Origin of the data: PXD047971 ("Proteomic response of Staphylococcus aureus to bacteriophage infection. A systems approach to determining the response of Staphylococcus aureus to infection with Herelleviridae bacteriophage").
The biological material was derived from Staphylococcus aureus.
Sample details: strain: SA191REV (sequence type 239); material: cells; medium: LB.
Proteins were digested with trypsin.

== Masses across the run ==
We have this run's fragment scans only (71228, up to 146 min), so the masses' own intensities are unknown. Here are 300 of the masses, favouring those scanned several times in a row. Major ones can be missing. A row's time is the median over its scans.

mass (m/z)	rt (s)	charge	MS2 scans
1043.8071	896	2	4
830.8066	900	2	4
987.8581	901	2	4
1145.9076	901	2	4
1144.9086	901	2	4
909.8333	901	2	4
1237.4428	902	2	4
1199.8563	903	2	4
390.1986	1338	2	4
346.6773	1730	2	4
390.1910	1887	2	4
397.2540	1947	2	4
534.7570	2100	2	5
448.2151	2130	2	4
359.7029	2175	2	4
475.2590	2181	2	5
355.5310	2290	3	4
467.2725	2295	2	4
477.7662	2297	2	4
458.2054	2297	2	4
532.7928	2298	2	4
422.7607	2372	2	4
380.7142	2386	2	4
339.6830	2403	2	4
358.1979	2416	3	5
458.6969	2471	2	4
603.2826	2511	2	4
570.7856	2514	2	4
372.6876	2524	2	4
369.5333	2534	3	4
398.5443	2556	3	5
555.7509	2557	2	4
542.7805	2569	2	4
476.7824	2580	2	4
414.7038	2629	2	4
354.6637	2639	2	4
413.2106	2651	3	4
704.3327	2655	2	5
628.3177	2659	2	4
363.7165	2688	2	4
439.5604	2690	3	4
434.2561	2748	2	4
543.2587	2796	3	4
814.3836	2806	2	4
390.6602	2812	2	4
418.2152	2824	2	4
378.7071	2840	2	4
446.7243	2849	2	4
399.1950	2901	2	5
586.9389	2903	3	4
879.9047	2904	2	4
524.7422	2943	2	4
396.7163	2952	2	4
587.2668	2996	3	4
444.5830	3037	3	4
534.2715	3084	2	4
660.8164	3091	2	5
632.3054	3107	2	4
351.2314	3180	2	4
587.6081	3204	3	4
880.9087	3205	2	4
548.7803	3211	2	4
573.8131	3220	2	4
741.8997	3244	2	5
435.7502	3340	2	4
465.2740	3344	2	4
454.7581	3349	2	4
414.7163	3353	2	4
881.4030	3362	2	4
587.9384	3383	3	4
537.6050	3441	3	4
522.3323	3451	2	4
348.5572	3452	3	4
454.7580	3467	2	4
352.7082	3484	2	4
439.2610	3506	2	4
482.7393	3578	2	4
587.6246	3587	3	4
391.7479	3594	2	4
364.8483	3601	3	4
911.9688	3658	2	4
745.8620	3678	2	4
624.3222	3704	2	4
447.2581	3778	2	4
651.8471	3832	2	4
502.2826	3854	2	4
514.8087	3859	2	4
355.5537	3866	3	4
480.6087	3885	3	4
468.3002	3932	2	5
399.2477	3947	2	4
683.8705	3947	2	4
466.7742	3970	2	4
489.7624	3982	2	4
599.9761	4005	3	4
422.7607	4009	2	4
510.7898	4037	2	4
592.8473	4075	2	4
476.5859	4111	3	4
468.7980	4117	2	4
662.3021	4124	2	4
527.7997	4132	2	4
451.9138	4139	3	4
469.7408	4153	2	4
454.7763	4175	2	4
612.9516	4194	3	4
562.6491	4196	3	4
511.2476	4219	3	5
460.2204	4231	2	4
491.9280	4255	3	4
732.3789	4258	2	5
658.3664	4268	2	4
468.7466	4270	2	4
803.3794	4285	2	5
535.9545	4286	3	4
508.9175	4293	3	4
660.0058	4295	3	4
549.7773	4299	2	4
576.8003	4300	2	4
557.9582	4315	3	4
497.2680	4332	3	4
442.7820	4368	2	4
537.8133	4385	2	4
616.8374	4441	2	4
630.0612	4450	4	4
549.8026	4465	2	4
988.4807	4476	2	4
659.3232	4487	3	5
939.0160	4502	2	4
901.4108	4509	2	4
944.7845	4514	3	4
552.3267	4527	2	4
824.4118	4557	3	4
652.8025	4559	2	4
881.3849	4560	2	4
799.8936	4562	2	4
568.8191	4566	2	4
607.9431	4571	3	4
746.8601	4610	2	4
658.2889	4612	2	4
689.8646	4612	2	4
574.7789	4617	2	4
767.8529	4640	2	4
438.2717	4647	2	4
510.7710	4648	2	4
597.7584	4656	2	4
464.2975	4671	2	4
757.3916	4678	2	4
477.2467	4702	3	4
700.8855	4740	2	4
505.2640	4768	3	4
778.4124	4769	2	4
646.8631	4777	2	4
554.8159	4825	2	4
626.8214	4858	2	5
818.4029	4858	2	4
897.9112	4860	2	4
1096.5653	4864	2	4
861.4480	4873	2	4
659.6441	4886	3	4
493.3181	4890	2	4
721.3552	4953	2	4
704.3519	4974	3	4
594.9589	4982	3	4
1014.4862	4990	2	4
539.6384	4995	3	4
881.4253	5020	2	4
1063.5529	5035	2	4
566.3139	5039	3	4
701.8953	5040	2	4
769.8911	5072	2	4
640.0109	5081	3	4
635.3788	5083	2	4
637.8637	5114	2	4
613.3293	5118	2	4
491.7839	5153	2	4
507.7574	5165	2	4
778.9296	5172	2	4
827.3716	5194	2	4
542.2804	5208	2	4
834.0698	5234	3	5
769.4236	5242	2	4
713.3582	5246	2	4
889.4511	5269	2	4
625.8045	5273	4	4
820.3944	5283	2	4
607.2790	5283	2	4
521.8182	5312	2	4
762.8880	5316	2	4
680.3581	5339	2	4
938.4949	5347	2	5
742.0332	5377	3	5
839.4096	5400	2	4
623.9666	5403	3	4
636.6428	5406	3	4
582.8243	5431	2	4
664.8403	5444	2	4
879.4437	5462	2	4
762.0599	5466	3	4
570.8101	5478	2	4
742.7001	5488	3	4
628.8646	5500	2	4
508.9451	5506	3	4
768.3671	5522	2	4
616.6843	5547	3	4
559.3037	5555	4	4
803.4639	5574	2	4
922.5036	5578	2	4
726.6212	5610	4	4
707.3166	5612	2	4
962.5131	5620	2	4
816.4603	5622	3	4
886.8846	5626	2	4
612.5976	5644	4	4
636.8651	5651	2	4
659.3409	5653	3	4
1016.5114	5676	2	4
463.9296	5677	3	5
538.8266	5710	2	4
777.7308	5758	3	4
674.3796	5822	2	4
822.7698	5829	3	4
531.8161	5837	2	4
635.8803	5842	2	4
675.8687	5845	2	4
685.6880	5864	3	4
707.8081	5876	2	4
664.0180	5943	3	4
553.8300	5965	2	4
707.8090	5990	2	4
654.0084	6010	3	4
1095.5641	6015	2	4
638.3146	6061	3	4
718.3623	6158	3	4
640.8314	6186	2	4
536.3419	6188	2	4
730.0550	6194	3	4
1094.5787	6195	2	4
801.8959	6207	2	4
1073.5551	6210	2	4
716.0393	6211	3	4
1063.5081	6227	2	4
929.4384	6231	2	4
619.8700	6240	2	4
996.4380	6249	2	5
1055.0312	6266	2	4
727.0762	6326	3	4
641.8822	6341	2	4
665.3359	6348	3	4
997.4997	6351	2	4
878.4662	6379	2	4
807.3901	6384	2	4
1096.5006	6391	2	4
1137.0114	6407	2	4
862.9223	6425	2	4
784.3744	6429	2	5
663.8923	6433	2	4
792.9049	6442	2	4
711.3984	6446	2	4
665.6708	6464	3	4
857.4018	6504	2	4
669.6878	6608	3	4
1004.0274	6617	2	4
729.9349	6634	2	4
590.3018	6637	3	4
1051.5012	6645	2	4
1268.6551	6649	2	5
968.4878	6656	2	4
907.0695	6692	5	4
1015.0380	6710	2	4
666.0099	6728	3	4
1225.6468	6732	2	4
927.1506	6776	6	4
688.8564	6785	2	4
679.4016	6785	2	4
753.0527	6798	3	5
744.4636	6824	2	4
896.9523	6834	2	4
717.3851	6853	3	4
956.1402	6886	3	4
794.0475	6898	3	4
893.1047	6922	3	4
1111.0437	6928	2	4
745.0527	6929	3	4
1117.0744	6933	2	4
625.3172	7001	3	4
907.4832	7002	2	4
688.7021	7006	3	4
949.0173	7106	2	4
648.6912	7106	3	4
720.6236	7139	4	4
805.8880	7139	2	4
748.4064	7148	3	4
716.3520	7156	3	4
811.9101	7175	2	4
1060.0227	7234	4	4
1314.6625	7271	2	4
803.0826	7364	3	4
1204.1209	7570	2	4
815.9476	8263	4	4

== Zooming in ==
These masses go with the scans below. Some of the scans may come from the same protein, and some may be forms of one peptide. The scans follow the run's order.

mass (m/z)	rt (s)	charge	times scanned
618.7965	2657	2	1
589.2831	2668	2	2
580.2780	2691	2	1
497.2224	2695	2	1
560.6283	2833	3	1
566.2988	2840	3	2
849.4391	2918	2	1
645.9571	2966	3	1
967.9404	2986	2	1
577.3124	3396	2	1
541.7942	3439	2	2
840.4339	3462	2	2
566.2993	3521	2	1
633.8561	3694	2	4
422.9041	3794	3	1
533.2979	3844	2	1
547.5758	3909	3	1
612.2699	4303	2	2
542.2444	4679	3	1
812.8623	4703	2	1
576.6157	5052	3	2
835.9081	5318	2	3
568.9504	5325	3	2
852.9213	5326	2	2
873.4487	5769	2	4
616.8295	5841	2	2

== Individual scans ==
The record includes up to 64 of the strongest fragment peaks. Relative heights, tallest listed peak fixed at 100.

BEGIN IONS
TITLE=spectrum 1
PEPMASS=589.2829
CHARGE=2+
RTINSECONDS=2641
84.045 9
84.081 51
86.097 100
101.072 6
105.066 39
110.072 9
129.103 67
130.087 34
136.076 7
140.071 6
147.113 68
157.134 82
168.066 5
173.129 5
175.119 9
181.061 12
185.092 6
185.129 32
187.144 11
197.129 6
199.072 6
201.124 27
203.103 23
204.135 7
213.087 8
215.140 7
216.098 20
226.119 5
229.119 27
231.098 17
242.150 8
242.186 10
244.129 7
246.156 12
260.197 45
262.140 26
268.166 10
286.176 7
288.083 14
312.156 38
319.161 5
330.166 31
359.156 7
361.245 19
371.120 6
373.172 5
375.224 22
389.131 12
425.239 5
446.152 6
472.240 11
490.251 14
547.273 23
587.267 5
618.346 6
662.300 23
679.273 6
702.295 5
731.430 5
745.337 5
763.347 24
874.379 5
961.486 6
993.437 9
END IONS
Explained peaks:
147.113 y1
262.140 y2
375.224 y3
490.251 y4
547.273 y5
662.300 y6
763.347 y7
993.437 y9
185.129 b2
286.176 b3
129.103 y1-H2O
130.087 y1-NH3
244.129 y2-H2O
472.240 y4-H2O
745.337 y7-H2O
373.172 y7-H2O++
874.379 y8-H2O
268.166 b3-H2O
157.134 a2
187.144 internal-LT-CO
197.129 internal-LT-H2O
201.124 internal-DI-CO
203.103 internal-TE-CO
213.087 internal-TE-H2O
215.140 internal-LT
229.119 internal-DI
231.098 internal-TE
288.083 internal-DGD
389.131 internal-TDGD
84.045 E-H2O immonium
84.081 K-NH3 immonium
86.097 L/I immonium
Assignment: ALTETDGDIDK
Conf.: 99%
Protein: Elongation factor Ts (tsf, P64054)

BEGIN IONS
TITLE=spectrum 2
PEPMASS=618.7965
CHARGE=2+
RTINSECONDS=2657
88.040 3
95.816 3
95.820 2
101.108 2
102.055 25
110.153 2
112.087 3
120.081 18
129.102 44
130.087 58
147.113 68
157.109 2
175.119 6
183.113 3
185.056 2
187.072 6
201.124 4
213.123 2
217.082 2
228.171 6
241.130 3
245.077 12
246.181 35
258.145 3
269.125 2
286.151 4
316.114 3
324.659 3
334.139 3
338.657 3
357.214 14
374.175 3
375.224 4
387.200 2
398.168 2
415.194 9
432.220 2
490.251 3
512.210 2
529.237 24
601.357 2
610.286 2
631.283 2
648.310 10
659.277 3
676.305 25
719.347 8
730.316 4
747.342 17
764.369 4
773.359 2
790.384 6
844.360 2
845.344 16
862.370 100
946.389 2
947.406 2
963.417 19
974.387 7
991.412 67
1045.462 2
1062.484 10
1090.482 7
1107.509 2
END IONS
Explained peaks:
147.113 y1
246.181 y2
375.224 y3
490.251 y4
286.151 b2
415.194 b3
529.237 b4
676.305 b5
338.657 b5++
747.342 b6
374.175 b6++
862.370 b7
991.412 b8
1090.482 b9
129.102 y1-H2O
130.087 y1-NH3
228.171 y2-H2O
357.214 y3-H2O
1062.484 y9-H2O
269.125 b2-NH3
398.168 b3-NH3
512.210 b4-NH3
659.277 b5-NH3
730.316 b6-NH3
844.360 b7-H2O
845.344 b7-NH3
974.387 b8-NH3
387.200 a3
648.310 a5
719.347 a6
963.417 a8
610.286 parent-NH3++
187.072 internal-AD
217.082 internal-DE-CO
245.077 internal-DE
316.114 internal-ADE
334.139 internal-FAD
88.040 D immonium
101.108 K immonium
102.055 E immonium
112.087 R-NH3 immonium
120.081 F immonium
Assignment: REENFADEVK
Conf.: 99%
Protein: Elongation factor Ts (tsf, P64054)

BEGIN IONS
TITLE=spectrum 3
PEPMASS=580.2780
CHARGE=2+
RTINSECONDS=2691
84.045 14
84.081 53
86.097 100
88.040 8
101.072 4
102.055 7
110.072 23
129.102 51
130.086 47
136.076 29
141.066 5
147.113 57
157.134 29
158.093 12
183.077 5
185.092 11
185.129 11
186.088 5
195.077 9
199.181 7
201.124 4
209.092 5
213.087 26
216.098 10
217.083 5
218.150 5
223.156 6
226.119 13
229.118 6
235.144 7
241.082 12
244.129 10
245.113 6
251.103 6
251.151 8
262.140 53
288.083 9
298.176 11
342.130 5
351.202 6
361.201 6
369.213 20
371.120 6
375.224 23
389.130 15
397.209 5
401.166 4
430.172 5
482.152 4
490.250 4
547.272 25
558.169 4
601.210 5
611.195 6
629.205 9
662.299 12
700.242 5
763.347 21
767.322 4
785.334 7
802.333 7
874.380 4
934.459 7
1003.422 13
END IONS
Relative to scan 1, this peptide measures about 18.01 Da lighter. Recurring here: scan 1's b2, y1, y2, y3, y4, y5, y6 and y7.
Explained peaks:
147.113 y1
262.140 y2
375.224 y3
490.250 y4
547.272 y5
662.299 y6
763.347 y7
185.129 b2
397.209 b4
785.334 b8
129.102 y1-H2O
130.086 y1-NH3
244.129 y2-H2O
245.113 y2-NH3
874.380 y8-H2O
767.322 b8-H2O
157.134 a2
369.213 a4
185.092 internal-T[Dehydrated]E-CO
195.077 internal-T[Dehydrated]E-H2O
201.124 internal-DI-CO
213.087 internal-T[Dehydrated]E
217.083 internal-TD
229.118 internal-DI
288.083 internal-DGD
389.130 internal-TDGD
401.166 internal-DGDI
84.045 E-H2O immonium
84.081 K-NH3 immonium
86.097 L/I immonium
88.040 D immonium
102.055 E immonium
Assignment: ALT[Dehydrated]ETDGDIDK
Conf.: 55%
Alternative assignments: ALTE[Dehydrated]TDGDIDK, probability 35%
Protein: Elongation factor Ts (tsf, P64054)

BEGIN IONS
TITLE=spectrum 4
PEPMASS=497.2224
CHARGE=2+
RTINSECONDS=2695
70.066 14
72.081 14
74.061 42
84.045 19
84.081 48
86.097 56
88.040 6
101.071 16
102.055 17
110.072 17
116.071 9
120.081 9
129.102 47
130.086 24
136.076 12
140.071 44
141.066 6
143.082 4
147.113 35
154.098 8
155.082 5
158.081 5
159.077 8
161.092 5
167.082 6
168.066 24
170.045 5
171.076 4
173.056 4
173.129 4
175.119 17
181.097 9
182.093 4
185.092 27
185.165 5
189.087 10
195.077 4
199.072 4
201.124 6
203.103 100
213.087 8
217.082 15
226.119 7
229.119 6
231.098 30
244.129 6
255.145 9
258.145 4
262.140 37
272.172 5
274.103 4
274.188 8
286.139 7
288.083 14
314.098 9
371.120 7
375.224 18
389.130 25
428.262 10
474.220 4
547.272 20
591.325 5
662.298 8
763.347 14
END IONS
Compared with scan 1, this peptide measures about 184.12 Da lighter. Recurring here: scan 1's y1, y2, y3, y5, y6 and y7.
Explained peaks:
147.113 y1
262.140 y2
375.224 y3
547.272 y5
662.298 y6
763.347 y7
231.098 b2
129.102 y1-H2O
130.086 y1-NH3
244.129 y2-H2O
213.087 b2-H2O
74.061 a1
203.103 a2
173.056 internal-DG
189.087 internal-TD-CO
199.072 internal-TD-H2O
201.124 internal-DI-CO
217.082 internal-TD
229.119 internal-DI
274.103 internal-TDG
286.139 internal-GDI
288.083 internal-DGD
389.130 internal-TDGD
84.045 E-H2O immonium
84.081 K-NH3 immonium
86.097 L/I immonium
88.040 D immonium
102.055 E immonium
Assignment: TETDGDIDK
Conf.: 99%
Protein: Elongation factor Ts (tsf, P64054)

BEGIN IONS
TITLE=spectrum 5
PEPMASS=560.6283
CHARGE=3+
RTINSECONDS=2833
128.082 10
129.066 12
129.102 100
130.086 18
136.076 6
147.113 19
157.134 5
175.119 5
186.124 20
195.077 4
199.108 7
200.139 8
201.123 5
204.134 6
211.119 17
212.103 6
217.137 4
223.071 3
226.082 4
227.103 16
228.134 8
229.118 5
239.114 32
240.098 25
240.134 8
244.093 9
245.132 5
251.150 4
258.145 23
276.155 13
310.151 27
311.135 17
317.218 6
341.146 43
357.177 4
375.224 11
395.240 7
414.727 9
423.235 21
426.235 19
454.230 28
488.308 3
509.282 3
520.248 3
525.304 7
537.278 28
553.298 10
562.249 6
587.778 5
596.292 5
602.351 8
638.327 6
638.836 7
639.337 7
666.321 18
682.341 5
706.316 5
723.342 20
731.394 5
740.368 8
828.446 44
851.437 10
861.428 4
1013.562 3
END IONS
Explained peaks:
147.113 y1
276.155 y2
375.224 y3
488.308 y4
602.351 y5
731.394 y6
828.446 y7
414.727 y7++
1013.562 y9
240.098 b2
311.135 b3
129.102 y1-H2O
130.086 y1-NH3
258.145 y2-H2O
223.071 b2-NH3
520.248 b5-H2O
706.316 b7-H2O
587.778 b11-H2O++
212.103 a2
341.146 internal-PEN
357.177 internal-LNE
454.230 internal-PENI
553.298 internal-PENIV
682.341 internal-PENIVE
Assignment: [Gln->pyro-Glu]-QQALNEGKPENIVEK
Conf.: 90%
Protein: Elongation factor Ts (tsf, P64054)

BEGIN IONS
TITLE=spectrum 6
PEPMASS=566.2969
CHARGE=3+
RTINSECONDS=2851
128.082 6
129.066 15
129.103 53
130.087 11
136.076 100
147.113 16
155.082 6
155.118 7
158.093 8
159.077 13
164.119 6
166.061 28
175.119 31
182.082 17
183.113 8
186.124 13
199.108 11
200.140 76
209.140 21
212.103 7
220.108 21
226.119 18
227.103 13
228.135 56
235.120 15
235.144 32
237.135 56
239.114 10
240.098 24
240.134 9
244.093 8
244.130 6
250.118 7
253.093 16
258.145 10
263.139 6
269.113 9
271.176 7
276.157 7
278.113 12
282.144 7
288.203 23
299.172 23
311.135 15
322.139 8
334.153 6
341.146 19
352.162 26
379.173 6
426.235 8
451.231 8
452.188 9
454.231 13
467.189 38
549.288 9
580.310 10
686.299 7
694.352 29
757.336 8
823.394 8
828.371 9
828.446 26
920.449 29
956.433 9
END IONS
Relative to scan 5, this peptide measures about 17.01 Da heavier. Shared peaks include scan 5's y1, y2 and y7.
Explained peaks:
147.113 y1
276.157 y2
828.446 y7
129.103 y1-H2O
130.087 y1-NH3
258.145 y2-H2O
239.114 b2-H2O
240.098 b2-NH3
311.135 b3-NH3
Assignment: QQALNEGKPENIVEK
Conf.: 60%
Protein: Elongation factor Ts (tsf, P64054), if the peptide is right

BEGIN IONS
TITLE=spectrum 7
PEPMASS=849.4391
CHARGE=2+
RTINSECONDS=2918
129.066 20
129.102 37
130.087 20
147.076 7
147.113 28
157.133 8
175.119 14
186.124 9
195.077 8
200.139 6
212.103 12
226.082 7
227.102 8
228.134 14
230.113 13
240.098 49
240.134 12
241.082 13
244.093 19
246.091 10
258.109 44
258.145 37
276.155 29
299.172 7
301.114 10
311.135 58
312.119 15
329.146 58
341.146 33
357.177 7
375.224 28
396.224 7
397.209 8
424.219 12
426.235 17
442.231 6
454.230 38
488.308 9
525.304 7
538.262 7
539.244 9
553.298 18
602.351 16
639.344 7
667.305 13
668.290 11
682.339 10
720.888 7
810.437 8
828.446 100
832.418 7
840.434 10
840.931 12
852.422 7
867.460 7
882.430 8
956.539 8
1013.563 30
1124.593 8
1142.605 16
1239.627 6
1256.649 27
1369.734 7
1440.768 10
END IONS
Against scan 5, the neutral mass is about 18.00 Da heavier. Shared peaks include scan 5's y1, y2, y3, y4, y5, y7 and y9.
Explained peaks:
147.113 y1
276.155 y2
375.224 y3
488.308 y4
602.351 y5
828.446 y7
956.539 y8
1013.563 y9
1142.605 y10
1256.649 y11
1369.734 y12
1440.768 y13
720.888 y13++
258.109 b2
329.146 b3
442.231 b4
129.102 y1-H2O
130.087 y1-NH3
258.145 y2-H2O
810.437 y7-H2O
1124.593 y10-H2O
1239.627 y11-NH3
240.098 b2-H2O
241.082 b2-NH3
311.135 b3-H2O
312.119 b3-NH3
424.219 b4-H2O
538.262 b5-H2O
539.244 b5-NH3
667.305 b6-H2O
668.290 b6-NH3
852.422 b8-H2O
230.113 a2
840.434 parent-H2O++
840.931 parent-NH3++
186.124 internal-GK
200.139 internal-LN-CO
226.082 internal-NE-H2O
227.102 internal-PE
228.134 internal-LN
244.093 internal-NE
299.172 internal-ALN
301.114 internal-NEG
341.146 internal-PEN
357.177 internal-LNE
454.230 internal-PENI
553.298 internal-PENIV
682.339 internal-PENIVE
Assignment: QQ[Deamidated]ALNEGKPENIVEK
Conf.: 70%
Alternative assignments: Q[Deamidated]QALNEGKPENIVEK, probability 30%
Protein: Elongation factor Ts (tsf, P64054)

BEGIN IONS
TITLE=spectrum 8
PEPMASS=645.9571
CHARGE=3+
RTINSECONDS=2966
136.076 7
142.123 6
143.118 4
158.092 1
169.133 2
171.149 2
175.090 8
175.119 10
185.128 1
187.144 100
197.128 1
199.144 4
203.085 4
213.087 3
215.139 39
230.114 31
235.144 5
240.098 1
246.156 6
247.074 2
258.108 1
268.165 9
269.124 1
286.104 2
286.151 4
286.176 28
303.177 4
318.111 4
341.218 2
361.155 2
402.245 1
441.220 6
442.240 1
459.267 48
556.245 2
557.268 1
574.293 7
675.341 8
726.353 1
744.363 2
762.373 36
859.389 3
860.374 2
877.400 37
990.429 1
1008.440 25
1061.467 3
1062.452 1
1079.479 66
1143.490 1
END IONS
Explained peaks:
175.119 y1
441.220 y3
556.245 y4
1143.490 y9
158.092 y1-NH3
286.151 y2-H2O
235.144 a2
136.076 Y immonium
Assignment: YVSSEQVSEEEIN[Deamidated]HER
Conf.: 65%
Protein: Elongation factor Ts (tsf, P64054), if the peptide is right

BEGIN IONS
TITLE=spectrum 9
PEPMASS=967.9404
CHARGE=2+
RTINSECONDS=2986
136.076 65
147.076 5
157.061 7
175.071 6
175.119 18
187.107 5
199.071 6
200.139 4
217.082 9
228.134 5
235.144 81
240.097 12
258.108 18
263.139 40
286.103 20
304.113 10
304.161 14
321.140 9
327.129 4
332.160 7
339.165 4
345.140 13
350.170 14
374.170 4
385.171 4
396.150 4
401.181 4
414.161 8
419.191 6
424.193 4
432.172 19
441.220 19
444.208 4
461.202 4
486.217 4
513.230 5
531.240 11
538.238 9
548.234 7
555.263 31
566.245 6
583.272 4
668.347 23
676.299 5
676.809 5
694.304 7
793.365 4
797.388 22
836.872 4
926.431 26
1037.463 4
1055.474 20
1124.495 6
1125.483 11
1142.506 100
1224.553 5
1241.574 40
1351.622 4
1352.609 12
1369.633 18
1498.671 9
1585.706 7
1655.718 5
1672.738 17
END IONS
Explained peaks:
175.119 y1
304.161 y2
441.220 y3
555.263 y4
668.347 y5
797.388 y6
926.431 y7
1055.474 y8
1142.506 y9
1241.574 y10
1369.633 y11
1498.671 y12
1585.706 y13
1672.738 y14
836.872 y14++
263.139 b2
350.170 b3
566.245 b5
694.304 b6
793.365 b7
424.193 y3-NH3
538.238 y4-NH3
1037.463 y8-H2O
1124.495 y9-H2O
1125.483 y9-NH3
1224.553 y10-NH3
1351.622 y11-H2O
1352.609 y11-NH3
676.809 y11-NH3++
1655.718 y14-NH3
332.160 b3-H2O
419.191 b4-H2O
548.234 b5-H2O
676.299 b6-H2O
235.144 a2
147.076 internal-SS-CO
157.061 internal-SS-H2O
175.071 internal-SS
187.107 internal-VS
199.071 internal-SE-H2O
200.139 internal-QV-CO
217.082 internal-SE
228.134 internal-QV
240.097 internal-EQ-H2O
258.108 internal-EQ
286.103 internal-SSE-H2O
304.113 internal-SSE
327.129 internal-SEQ-H2O
345.140 internal-SEQ
432.172 internal-SSEQ
444.208 internal-SEQV
486.217 internal-EEIN
136.076 Y immonium
Assignment: YVSSEQVSEEEINHER
Conf.: 99%
Protein: Elongation factor Ts (tsf, P64054)

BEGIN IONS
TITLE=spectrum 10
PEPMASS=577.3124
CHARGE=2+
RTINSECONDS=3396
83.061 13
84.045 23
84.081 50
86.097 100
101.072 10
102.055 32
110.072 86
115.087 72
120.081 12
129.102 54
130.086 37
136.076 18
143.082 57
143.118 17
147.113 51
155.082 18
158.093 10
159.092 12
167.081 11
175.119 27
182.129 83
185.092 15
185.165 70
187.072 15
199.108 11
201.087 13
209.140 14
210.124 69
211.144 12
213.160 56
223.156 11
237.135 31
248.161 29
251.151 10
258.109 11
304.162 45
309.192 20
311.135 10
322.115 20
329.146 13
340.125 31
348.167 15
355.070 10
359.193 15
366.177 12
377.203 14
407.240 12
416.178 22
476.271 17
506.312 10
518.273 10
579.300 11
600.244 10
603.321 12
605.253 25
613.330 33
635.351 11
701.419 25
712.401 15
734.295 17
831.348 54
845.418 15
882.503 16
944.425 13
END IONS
Explained peaks:
147.113 y1
248.161 y2
377.203 y3
476.271 y4
613.330 y5
712.401 y6
882.503 y8
143.082 b2
329.146 b4
129.102 y1-H2O
130.086 y1-NH3
359.193 y3-H2O
311.135 b4-H2O
115.087 a2
258.109 internal-AEG
348.167 internal-HVE-H2O
366.177 internal-HVE
407.240 internal-GLVH
84.045 E-H2O immonium
84.081 K-NH3 immonium
86.097 L/I immonium
102.055 E immonium
110.072 H immonium
Assignment: AAEGLVHVETK
Conf.: 99%
Protein: Elongation factor Ts (tsf, P64054)

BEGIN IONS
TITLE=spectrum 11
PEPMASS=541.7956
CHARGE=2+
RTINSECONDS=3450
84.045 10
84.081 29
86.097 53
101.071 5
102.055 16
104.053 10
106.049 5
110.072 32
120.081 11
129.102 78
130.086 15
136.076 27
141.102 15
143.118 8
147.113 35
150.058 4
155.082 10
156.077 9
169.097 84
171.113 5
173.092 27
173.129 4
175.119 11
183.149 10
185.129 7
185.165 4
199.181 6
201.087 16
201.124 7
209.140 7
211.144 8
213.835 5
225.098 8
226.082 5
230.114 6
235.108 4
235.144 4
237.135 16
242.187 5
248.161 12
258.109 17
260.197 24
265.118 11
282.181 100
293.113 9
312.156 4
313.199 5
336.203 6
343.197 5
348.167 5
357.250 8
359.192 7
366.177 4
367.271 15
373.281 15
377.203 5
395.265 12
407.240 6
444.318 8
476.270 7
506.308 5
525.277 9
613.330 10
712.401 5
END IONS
Compared with scan 10, this peptide measures about 71.03 Da lighter. Recurring here: that scan's y1, y2, y3, y4, y5 and y6. Shifted by that mass: that scan's b4 to 258.109 (b3 here).
Explained peaks:
147.113 y1
248.161 y2
377.203 y3
476.270 y4
613.330 y5
712.401 y6
201.087 b2
258.109 b3
129.102 y1-H2O
130.086 y1-NH3
359.192 y3-H2O
173.092 a2
230.114 a3
336.203 internal-VHV
348.167 internal-HVE-H2O
366.177 internal-HVE
407.240 internal-GLVH
84.045 E-H2O immonium
84.081 K-NH3 immonium
86.097 L/I immonium
102.055 E immonium
110.072 H immonium
Assignment: AEGLVHVETK
Conf.: 99%
Protein: Elongation factor Ts (tsf, P64054)

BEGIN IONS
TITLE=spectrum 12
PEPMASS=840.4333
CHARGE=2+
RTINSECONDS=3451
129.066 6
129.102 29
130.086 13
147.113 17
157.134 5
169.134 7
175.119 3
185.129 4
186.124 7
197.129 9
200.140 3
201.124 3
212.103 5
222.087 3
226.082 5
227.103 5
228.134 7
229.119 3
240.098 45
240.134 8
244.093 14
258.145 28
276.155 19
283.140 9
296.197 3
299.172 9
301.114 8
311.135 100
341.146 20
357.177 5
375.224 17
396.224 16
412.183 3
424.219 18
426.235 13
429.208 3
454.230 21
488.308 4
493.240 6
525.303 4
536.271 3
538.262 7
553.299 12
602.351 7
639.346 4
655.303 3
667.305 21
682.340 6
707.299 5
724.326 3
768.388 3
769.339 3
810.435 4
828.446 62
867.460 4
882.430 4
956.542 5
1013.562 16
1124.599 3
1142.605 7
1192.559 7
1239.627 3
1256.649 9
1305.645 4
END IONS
The same neutral mass as scan 5, in a different charge state, but 10 min later. Shared peaks include scan 5's b3, y1, y2, y3, y4, y5, y7 and y9.
Explained peaks:
147.113 y1
276.155 y2
375.224 y3
488.308 y4
602.351 y5
828.446 y7
956.542 y8
1013.562 y9
1142.605 y10
1256.649 y11
240.098 b2
311.135 b3
424.219 b4
538.262 b5
667.305 b6
724.326 b7
1192.559 b11
1305.645 b12
129.102 y1-H2O
130.086 y1-NH3
258.145 y2-H2O
810.435 y7-H2O
1124.599 y10-H2O
1239.627 y11-NH3
222.087 b2-H2O
707.299 b7-NH3
212.103 a2
283.140 a3
396.224 a4
157.134 internal-AL-CO
185.129 internal-AL
186.124 internal-GK
200.140 internal-LN-CO
201.124 internal-VE-CO
226.082 internal-NE-H2O
227.103 internal-PE
228.134 internal-LN
229.119 internal-VE
244.093 internal-NE
299.172 internal-ALN
301.114 internal-NEG
341.146 internal-PEN
357.177 internal-LNE
429.208 internal-NEGK
454.230 internal-PENI
553.299 internal-PENIV
682.340 internal-PENIVE
Assignment: [Gln->pyro-Glu]-QQALNEGKPENIVEK
Conf.: 99%
Protein: Elongation factor Ts (tsf, P64054)

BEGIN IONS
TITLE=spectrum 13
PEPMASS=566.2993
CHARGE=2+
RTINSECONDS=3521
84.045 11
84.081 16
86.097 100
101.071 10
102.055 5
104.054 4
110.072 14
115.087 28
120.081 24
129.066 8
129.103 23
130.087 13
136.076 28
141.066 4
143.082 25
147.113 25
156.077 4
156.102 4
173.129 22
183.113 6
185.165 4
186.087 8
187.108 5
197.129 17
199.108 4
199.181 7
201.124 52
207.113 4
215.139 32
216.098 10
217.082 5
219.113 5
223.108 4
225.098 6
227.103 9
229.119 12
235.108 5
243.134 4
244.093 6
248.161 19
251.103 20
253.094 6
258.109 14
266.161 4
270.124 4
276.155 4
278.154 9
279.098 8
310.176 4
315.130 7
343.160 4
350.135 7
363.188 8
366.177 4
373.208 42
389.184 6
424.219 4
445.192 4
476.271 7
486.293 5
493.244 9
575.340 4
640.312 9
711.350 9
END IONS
Explained peaks:
147.113 y1
248.161 y2
363.188 y3
476.271 y4
575.340 y5
243.134 b2
129.103 y1-H2O
130.087 y1-NH3
102.055 a1
215.139 a2
315.130 internal-AN[Deamidated]Q
343.160 internal-N[Deamidated]QV
84.045 E-H2O immonium
84.081 K-NH3 immonium
86.097 L/I immonium
101.071 Q immonium
Assignment: EIAN[Deamidated]QVLDTK
Conf.: 65%
Alternative assignments: EIANQ[Deamidated]VLDTK, probability 20%
Protein: Elongation factor Ts (tsf, P64054), if the peptide is right

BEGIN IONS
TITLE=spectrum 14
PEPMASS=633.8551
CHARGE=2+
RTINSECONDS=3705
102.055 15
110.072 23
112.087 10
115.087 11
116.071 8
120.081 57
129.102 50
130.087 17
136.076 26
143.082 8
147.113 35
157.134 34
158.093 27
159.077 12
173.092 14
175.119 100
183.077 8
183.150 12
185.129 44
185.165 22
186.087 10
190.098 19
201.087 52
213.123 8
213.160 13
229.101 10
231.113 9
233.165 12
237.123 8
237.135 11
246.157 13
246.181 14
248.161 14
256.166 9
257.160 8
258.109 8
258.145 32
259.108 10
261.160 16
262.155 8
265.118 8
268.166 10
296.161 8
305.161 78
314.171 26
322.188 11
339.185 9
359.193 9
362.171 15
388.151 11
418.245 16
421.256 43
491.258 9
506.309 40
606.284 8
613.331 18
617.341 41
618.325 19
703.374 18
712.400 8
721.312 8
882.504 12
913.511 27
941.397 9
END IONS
Against scan 10, the neutral mass is about 113.09 Da heavier. Recurring here: scan 10's y1, y2, y5, y6 and y8. Moved by the same mass: that scan's b2 to 256.166 (b3 here).
Explained peaks:
147.113 y1
248.161 y2
613.331 y5
712.400 y6
882.504 y8
185.129 b2
256.166 b3
129.102 y1-H2O
130.087 y1-NH3
359.193 y3-H2O
157.134 a2
102.055 E immonium
110.072 H immonium
Assignment: IAAEGLVHVETK
Conf.: 99%
Protein: Elongation factor Ts (tsf, P64054)

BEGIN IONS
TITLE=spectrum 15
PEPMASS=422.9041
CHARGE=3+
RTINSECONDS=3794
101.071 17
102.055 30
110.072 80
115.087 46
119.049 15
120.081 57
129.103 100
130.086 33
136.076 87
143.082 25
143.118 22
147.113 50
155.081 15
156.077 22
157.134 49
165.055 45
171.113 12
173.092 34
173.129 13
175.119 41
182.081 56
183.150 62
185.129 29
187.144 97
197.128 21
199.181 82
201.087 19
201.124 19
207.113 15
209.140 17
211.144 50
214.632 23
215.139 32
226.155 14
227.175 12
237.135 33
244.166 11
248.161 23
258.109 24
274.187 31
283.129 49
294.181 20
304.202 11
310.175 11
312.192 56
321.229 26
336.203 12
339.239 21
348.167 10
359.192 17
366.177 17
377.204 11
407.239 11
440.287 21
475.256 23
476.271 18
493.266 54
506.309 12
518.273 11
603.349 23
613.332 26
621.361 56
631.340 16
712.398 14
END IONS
The same neutral mass as scan 14, in a different charge state. Shared peaks include scan 14's b2, y1, y2, y5 and y6.
Explained peaks:
147.113 y1
248.161 y2
377.204 y3
476.271 y4
613.332 y5
712.398 y6
185.129 b2
129.103 y1-H2O
130.086 y1-NH3
359.192 y3-H2O
157.134 a2
102.055 E immonium
110.072 H immonium
Assignment: IAAEGLVHVETK
Conf.: 90%
Protein: Elongation factor Ts (tsf, P64054)

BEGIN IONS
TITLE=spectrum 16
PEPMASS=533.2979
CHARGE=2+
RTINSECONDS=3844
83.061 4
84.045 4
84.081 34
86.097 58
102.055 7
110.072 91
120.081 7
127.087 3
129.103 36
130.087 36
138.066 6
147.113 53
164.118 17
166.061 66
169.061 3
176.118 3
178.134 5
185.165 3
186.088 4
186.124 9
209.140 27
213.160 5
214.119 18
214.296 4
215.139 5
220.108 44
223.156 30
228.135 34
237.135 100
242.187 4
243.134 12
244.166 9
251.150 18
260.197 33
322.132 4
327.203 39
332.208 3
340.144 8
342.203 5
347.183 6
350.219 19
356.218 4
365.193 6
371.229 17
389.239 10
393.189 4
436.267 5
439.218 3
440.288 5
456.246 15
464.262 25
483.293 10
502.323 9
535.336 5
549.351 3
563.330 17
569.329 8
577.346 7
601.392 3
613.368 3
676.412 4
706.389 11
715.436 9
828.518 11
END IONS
Explained peaks: no assignments
Assignment: not identified

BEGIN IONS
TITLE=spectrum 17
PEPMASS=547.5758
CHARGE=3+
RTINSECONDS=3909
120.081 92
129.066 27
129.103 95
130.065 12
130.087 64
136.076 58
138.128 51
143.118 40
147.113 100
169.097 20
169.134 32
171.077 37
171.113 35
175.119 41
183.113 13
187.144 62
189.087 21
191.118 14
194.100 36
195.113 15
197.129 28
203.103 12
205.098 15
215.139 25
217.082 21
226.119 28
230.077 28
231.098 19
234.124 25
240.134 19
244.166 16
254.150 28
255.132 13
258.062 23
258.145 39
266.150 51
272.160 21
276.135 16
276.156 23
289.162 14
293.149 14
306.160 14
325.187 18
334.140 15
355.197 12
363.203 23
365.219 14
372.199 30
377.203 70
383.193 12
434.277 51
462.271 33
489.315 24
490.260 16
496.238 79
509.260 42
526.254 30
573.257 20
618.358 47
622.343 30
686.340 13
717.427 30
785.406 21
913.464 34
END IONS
Explained peaks:
175.119 y1
289.162 y3
573.257 y5
686.340 y6
217.082 b2
372.199 y4-CH4SO
509.260 y5-CH4SO
622.343 y6-CH4SO
785.406 y7-CH4SO
913.464 y9-CH4SO
189.087 a2
120.081 F immonium
136.076 Y immonium
Assignment: TDNDAFGAYLHM[Oxidation]GGR
Conf.: 90%
Protein: Elongation factor Ts (tsf, P64054)

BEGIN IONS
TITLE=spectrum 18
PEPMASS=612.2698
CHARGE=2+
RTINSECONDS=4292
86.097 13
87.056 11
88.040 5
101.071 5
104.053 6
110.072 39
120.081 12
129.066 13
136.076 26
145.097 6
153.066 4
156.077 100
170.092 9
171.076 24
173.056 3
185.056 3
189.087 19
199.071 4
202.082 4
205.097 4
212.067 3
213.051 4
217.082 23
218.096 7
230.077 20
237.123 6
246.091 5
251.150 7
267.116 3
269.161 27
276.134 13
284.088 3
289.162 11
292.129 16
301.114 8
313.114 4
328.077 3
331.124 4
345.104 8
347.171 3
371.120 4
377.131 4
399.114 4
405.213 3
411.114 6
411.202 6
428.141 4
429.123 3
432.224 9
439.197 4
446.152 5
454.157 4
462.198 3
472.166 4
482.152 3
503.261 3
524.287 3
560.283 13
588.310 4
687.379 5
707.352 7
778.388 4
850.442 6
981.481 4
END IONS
Relative to scan 17, this peptide measures about 417.18 Da lighter. Recurring here: scan 17's b2. Shifted by that mass: scan 17's y5 to 156.077 (y1 here), y6 to 269.161 (y2 here).
Explained peaks:
156.077 y1
269.161 y2
432.224 y3
503.261 y4
560.283 y5
707.352 y6
778.388 y7
217.082 b2
331.124 b3
446.152 b4
251.150 y2-H2O
199.071 b2-H2O
313.114 b3-H2O
428.141 b4-H2O
429.123 b4-NH3
189.087 a2
101.071 internal-GA-CO
129.066 internal-GA
202.082 internal-DN-CO
205.097 internal-FG
230.077 internal-DN
276.134 internal-AFG
292.129 internal-GAY
301.114 internal-NDA
345.104 internal-DND
347.171 internal-AFGA
405.213 internal-GAYL
439.197 internal-FGAY
86.097 L/I immonium
87.056 N immonium
88.040 D immonium
110.072 H immonium
120.081 F immonium
136.076 Y immonium
Assignment: TDNDAFGAYLH
Conf.: 99%
Protein: Elongation factor Ts (tsf, P64054)

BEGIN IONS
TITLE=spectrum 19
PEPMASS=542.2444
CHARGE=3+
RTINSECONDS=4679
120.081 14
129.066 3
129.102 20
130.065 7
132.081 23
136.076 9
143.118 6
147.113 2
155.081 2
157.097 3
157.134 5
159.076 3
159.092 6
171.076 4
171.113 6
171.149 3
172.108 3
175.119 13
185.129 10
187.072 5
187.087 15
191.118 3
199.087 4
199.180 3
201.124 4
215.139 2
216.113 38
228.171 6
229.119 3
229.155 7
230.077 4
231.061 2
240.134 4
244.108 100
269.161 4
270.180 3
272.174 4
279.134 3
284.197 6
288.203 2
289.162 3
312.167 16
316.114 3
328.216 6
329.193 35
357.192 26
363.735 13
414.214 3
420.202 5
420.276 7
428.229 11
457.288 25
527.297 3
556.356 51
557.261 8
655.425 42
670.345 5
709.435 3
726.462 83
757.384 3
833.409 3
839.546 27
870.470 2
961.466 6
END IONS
Relative to scan 17, this peptide measures about 15.99 Da lighter. Recurring here: that scan's y1 and y3. Moved by the same mass: that scan's y5 to 557.261, y6 to 670.345.
Explained peaks:
175.119 y1
289.162 y3
420.202 y4
557.261 y5
279.134 y5++
670.345 y6
833.409 y7
961.466 y9
120.081 F immonium
136.076 Y immonium
Assignment: TDNDAFGAYLHMGGR
Conf.: 90%
Protein: Elongation factor Ts (tsf, P64054)

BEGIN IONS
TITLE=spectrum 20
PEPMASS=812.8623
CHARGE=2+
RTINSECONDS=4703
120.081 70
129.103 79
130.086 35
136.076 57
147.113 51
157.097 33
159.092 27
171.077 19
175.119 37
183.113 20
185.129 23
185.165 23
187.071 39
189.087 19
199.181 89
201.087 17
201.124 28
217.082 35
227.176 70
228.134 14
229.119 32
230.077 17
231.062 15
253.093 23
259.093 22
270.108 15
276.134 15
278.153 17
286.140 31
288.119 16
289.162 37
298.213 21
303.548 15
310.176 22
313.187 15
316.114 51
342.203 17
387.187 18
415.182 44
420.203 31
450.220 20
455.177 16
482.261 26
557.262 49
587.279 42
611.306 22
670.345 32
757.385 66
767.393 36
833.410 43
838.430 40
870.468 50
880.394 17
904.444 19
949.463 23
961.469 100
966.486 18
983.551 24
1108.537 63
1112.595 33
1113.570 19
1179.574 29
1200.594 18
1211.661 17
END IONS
The same neutral mass as scan 19, at another charge and at about the same time. The peaks in common include scan 19's y1, y3, y4, y5, y6, y7 and y9.
Explained peaks:
175.119 y1
289.162 y3
420.203 y4
557.262 y5
670.345 y6
833.410 y7
904.444 y8
961.469 y9
1108.537 y10
1179.574 y11
217.082 b2
189.087 a2
276.134 internal-AFG
120.081 F immonium
136.076 Y immonium
Assignment: TDNDAFGAYLHMGGR
Conf.: 99%
Protein: Elongation factor Ts (tsf, P64054)
Likely co-fragmented peptide: VGEEVEIIGLHDTSK (2+, m/z 813.42): y1 147.113, b2 157.097, b3 286.140, b4 415.182, y4 450.220, y5 587.279, y7 757.385, y8 870.468, y9 983.551, y10 1112.595, y11 1211.661

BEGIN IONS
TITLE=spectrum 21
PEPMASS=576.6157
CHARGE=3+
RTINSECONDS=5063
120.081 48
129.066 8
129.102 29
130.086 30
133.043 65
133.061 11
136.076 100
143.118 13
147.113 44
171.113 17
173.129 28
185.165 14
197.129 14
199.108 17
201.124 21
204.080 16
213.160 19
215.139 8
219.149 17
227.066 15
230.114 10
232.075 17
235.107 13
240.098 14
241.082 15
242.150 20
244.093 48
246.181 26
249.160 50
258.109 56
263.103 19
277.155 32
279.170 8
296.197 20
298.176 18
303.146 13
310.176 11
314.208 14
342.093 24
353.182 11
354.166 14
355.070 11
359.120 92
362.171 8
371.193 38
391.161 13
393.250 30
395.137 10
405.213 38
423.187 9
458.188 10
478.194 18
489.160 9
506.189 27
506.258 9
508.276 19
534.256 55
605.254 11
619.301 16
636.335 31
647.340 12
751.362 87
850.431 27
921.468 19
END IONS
Explained peaks:
147.113 y1
246.181 y2
393.250 y3
197.129 y3++
508.276 y4
636.335 y5
751.362 y6
850.431 y7
921.468 y8
277.155 b2
405.213 b3
534.256 b4
647.340 b5
129.102 y1-H2O
130.086 y1-NH3
249.160 a2
506.258 a4
143.118 internal-AV-CO
171.113 internal-AV
204.080 internal-C[Carbamidomethyl]A-CO
230.114 internal-QE-CO
232.075 internal-C[Carbamidomethyl]A
235.107 internal-DF-CO
240.098 internal-QE-H2O
242.150 internal-LQ
244.093 internal-DQ
258.109 internal-QE
263.103 internal-DF
353.182 internal-LQE-H2O
359.120 internal-DQD
362.171 internal-DFV
371.193 internal-LQE
391.161 internal-QDF
458.188 internal-VDQD
506.189 internal-DQDF
120.081 F immonium
133.043 C(cam) immonium
136.076 Y immonium
Assignment: YLQEIC[Carbamidomethyl]AVDQDFVK
Conf.: 99%
Protein: Elongation factor Ts (tsf, P64054)

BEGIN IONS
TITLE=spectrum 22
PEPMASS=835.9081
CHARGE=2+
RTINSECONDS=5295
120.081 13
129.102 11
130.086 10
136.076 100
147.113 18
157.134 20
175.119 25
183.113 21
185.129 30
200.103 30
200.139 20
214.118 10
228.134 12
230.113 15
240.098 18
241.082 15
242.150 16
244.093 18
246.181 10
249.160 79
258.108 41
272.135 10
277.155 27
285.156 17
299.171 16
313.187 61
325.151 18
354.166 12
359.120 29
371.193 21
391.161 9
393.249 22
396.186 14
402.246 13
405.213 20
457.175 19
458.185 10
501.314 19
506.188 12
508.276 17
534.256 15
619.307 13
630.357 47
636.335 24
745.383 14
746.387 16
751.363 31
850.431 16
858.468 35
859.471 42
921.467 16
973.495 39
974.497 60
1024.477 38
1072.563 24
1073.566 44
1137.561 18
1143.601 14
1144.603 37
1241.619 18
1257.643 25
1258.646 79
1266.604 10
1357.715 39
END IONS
Compared with scan 21, the neutral mass is about 57.02 Da lighter. Shared peaks include that scan's y1, y2, y3, y4, y5, y6, y7 and y8.
Explained peaks:
147.113 y1
246.181 y2
393.249 y3
508.276 y4
636.335 y5
751.363 y6
850.431 y7
921.467 y8
1024.477 y9
1137.561 y10
1266.604 y11
277.155 b2
405.213 b3
534.256 b4
129.102 y1-H2O
130.086 y1-NH3
619.307 y5-NH3
249.160 a2
359.120 internal-DQD
371.193 internal-LQE
391.161 internal-QDF
458.185 internal-VDQD
506.188 internal-DQDF
120.081 F immonium
136.076 Y immonium
Assignment: YLQEICAVDQDFVK
Conf.: 99%
Protein: Elongation factor Ts (tsf, P64054)

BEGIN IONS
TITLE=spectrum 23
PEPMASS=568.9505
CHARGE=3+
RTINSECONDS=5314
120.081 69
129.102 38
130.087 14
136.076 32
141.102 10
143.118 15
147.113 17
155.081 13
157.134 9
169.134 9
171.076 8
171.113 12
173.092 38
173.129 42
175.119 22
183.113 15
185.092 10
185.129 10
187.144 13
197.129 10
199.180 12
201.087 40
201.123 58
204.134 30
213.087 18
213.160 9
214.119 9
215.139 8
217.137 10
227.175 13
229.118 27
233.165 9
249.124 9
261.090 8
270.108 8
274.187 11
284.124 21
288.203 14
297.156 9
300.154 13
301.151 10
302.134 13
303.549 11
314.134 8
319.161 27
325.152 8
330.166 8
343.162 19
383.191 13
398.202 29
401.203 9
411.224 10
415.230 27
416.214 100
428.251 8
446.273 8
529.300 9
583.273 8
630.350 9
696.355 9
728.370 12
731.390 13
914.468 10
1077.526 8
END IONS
Explained peaks:
147.113 y1
204.134 y2
319.161 y3
416.214 y4
529.300 y5
630.350 y6
731.390 y7
201.087 b2
302.134 b3
401.203 b4
129.102 y1-H2O
130.087 y1-NH3
301.151 y3-H2O
398.202 y4-H2O
284.124 b3-H2O
383.191 b4-H2O
583.273 b6-H2O
696.355 b7-H2O
173.092 a2
270.108 internal-PN[Deamidated]G
300.154 internal-VEA
330.166 internal-ETV
Assignment: AETVEALMETTLPN[Deamidated]GK
Conf.: 99%
Protein: Elongation factor Ts (tsf, P64054)

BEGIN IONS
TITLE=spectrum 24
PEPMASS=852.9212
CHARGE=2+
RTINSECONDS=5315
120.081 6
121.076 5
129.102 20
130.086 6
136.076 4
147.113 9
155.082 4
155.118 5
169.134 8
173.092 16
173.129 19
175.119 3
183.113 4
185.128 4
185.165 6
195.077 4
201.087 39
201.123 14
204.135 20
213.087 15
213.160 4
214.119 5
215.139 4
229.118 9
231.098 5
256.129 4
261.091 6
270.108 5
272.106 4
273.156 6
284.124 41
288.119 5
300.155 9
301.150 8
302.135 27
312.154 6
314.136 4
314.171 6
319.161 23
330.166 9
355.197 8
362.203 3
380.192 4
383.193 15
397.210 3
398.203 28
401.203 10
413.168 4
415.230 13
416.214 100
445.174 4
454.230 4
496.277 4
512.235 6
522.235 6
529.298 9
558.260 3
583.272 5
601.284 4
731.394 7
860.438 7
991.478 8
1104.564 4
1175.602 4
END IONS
Same neutral mass as scan 23, at another charge and at about the same time. Shared peaks include scan 23's b3, b4, y1, y2, y3, y4, y5 and y7.
Explained peaks:
147.113 y1
204.135 y2
319.161 y3
416.214 y4
529.298 y5
731.394 y7
860.438 y8
991.478 y9
1104.564 y10
1175.602 y11
201.087 b2
302.135 b3
401.203 b4
601.284 b6
129.102 y1-H2O
130.086 y1-NH3
301.150 y3-H2O
398.203 y4-H2O
284.124 b3-H2O
383.193 b4-H2O
512.235 b5-H2O
583.272 b6-H2O
173.092 a2
173.129 internal-TV-CO
183.113 internal-TV-H2O
185.128 internal-AL
201.123 internal-TV
213.087 internal-PN[Deamidated]
215.139 internal-TL
229.118 internal-VE
231.098 internal-ET
261.091 internal-ME
270.108 internal-PN[Deamidated]G
300.155 internal-VEA
312.154 internal-ETV-H2O
314.171 internal-EAL
330.166 internal-ETV
Assignment: AETVEALMETTLPN[Deamidated]GK
Conf.: 99%
Protein: Elongation factor Ts (tsf, P64054)

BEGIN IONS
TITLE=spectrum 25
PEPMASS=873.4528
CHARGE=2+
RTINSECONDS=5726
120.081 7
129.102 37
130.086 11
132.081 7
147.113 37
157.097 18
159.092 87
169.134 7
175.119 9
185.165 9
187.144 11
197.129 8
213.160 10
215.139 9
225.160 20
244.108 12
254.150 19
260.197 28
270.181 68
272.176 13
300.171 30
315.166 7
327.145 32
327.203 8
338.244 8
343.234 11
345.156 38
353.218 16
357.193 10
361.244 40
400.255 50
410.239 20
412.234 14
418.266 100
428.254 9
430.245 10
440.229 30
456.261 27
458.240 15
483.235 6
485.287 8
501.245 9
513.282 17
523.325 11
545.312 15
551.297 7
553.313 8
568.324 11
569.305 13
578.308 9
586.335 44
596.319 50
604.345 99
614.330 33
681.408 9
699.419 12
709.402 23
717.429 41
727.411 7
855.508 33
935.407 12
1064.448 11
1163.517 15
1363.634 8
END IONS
Explained peaks:
175.119 y1
935.407 y9
1064.448 y10
1163.517 y11
1363.634 y13
270.181 b3
Assignment: IGVLTVVEGSTDEEAAR
Conf.: 90%
Protein: Elongation factor Ts (tsf, P64054)

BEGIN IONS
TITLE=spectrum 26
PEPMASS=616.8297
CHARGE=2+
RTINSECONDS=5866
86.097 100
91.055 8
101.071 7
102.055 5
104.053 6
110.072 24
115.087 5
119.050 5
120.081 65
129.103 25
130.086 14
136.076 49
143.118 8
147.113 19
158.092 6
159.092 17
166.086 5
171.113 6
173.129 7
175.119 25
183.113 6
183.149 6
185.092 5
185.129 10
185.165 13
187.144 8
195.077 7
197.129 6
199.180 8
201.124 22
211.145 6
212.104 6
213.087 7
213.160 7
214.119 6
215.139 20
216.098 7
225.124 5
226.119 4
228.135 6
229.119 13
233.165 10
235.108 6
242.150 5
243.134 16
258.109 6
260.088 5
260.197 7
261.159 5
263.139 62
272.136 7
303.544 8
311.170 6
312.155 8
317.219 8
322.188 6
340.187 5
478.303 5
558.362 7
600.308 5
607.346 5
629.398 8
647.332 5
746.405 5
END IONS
Explained peaks:
147.113 y1
260.197 y2
478.303 y4
607.346 y5
212.104 b2
129.103 y1-H2O
130.086 y1-NH3
195.077 b2-NH3
312.155 internal-PDV
86.097 L/I immonium
102.055 E immonium
120.081 F immonium
Assignment: NPDVTVEAFLK
Conf.: 99%
Protein: Elongation factor Ts (tsf, P64054)

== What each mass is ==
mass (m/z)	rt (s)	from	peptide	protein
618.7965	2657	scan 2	REENFADEVK	tsf
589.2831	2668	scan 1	ALTETDGDIDK	tsf
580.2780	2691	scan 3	ALT[Dehydrated]ETDGDIDK (site uncertain)	tsf
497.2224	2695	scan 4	TETDGDIDK	tsf
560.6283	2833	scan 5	[Gln->pyro-Glu]-QQALNEGKPENIVEK	tsf
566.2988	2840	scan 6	QQALNEGKPENIVEK (uncertain)	tsf, if the peptide is right
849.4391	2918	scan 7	QQ[Deamidated]ALNEGKPENIVEK (site uncertain)	tsf
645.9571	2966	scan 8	YVSSEQVSEEEIN[Deamidated]HER (uncertain)	tsf, if the peptide is right
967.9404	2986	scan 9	YVSSEQVSEEEINHER	tsf
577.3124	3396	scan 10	AAEGLVHVETK	tsf
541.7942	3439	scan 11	AEGLVHVETK	tsf
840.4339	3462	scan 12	[Gln->pyro-Glu]-QQALNEGKPENIVEK	tsf
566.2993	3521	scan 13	EIAN[Deamidated]QVLDTK (uncertain)	tsf, if the peptide is right
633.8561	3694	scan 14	IAAEGLVHVETK	tsf
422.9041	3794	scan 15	IAAEGLVHVETK	tsf
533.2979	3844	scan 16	unknown	-
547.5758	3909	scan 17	TDNDAFGAYLHM[Oxidation]GGR	tsf
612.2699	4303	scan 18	TDNDAFGAYLH	tsf
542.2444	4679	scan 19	TDNDAFGAYLHMGGR	tsf
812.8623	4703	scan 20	TDNDAFGAYLHMGGR	tsf
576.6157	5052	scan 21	YLQEIC[Carbamidomethyl]AVDQDFVK	tsf
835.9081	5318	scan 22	YLQEICAVDQDFVK	tsf
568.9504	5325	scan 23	AETVEALMETTLPN[Deamidated]GK	tsf
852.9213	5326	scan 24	AETVEALMETTLPN[Deamidated]GK	tsf
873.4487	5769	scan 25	IGVLTVVEGSTDEEAAR	tsf
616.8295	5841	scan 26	NPDVTVEAFLK	tsf

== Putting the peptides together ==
- Scans 1, 2, 3, 4, 5, 7, 9, 10, 11, 12, 14, 15, 17, 18, 19, 20, 21, 22, 23, 24, 25 and 26: 14 peptides of Elongation factor Ts (tsf, P64054). These scans cover residues 26-36, 56-67, 105-120, 148-179, 192-207, 212-226, 235-259 and 280-289 of its 293 residues. Scans 6, 8 and 13 may belong here too.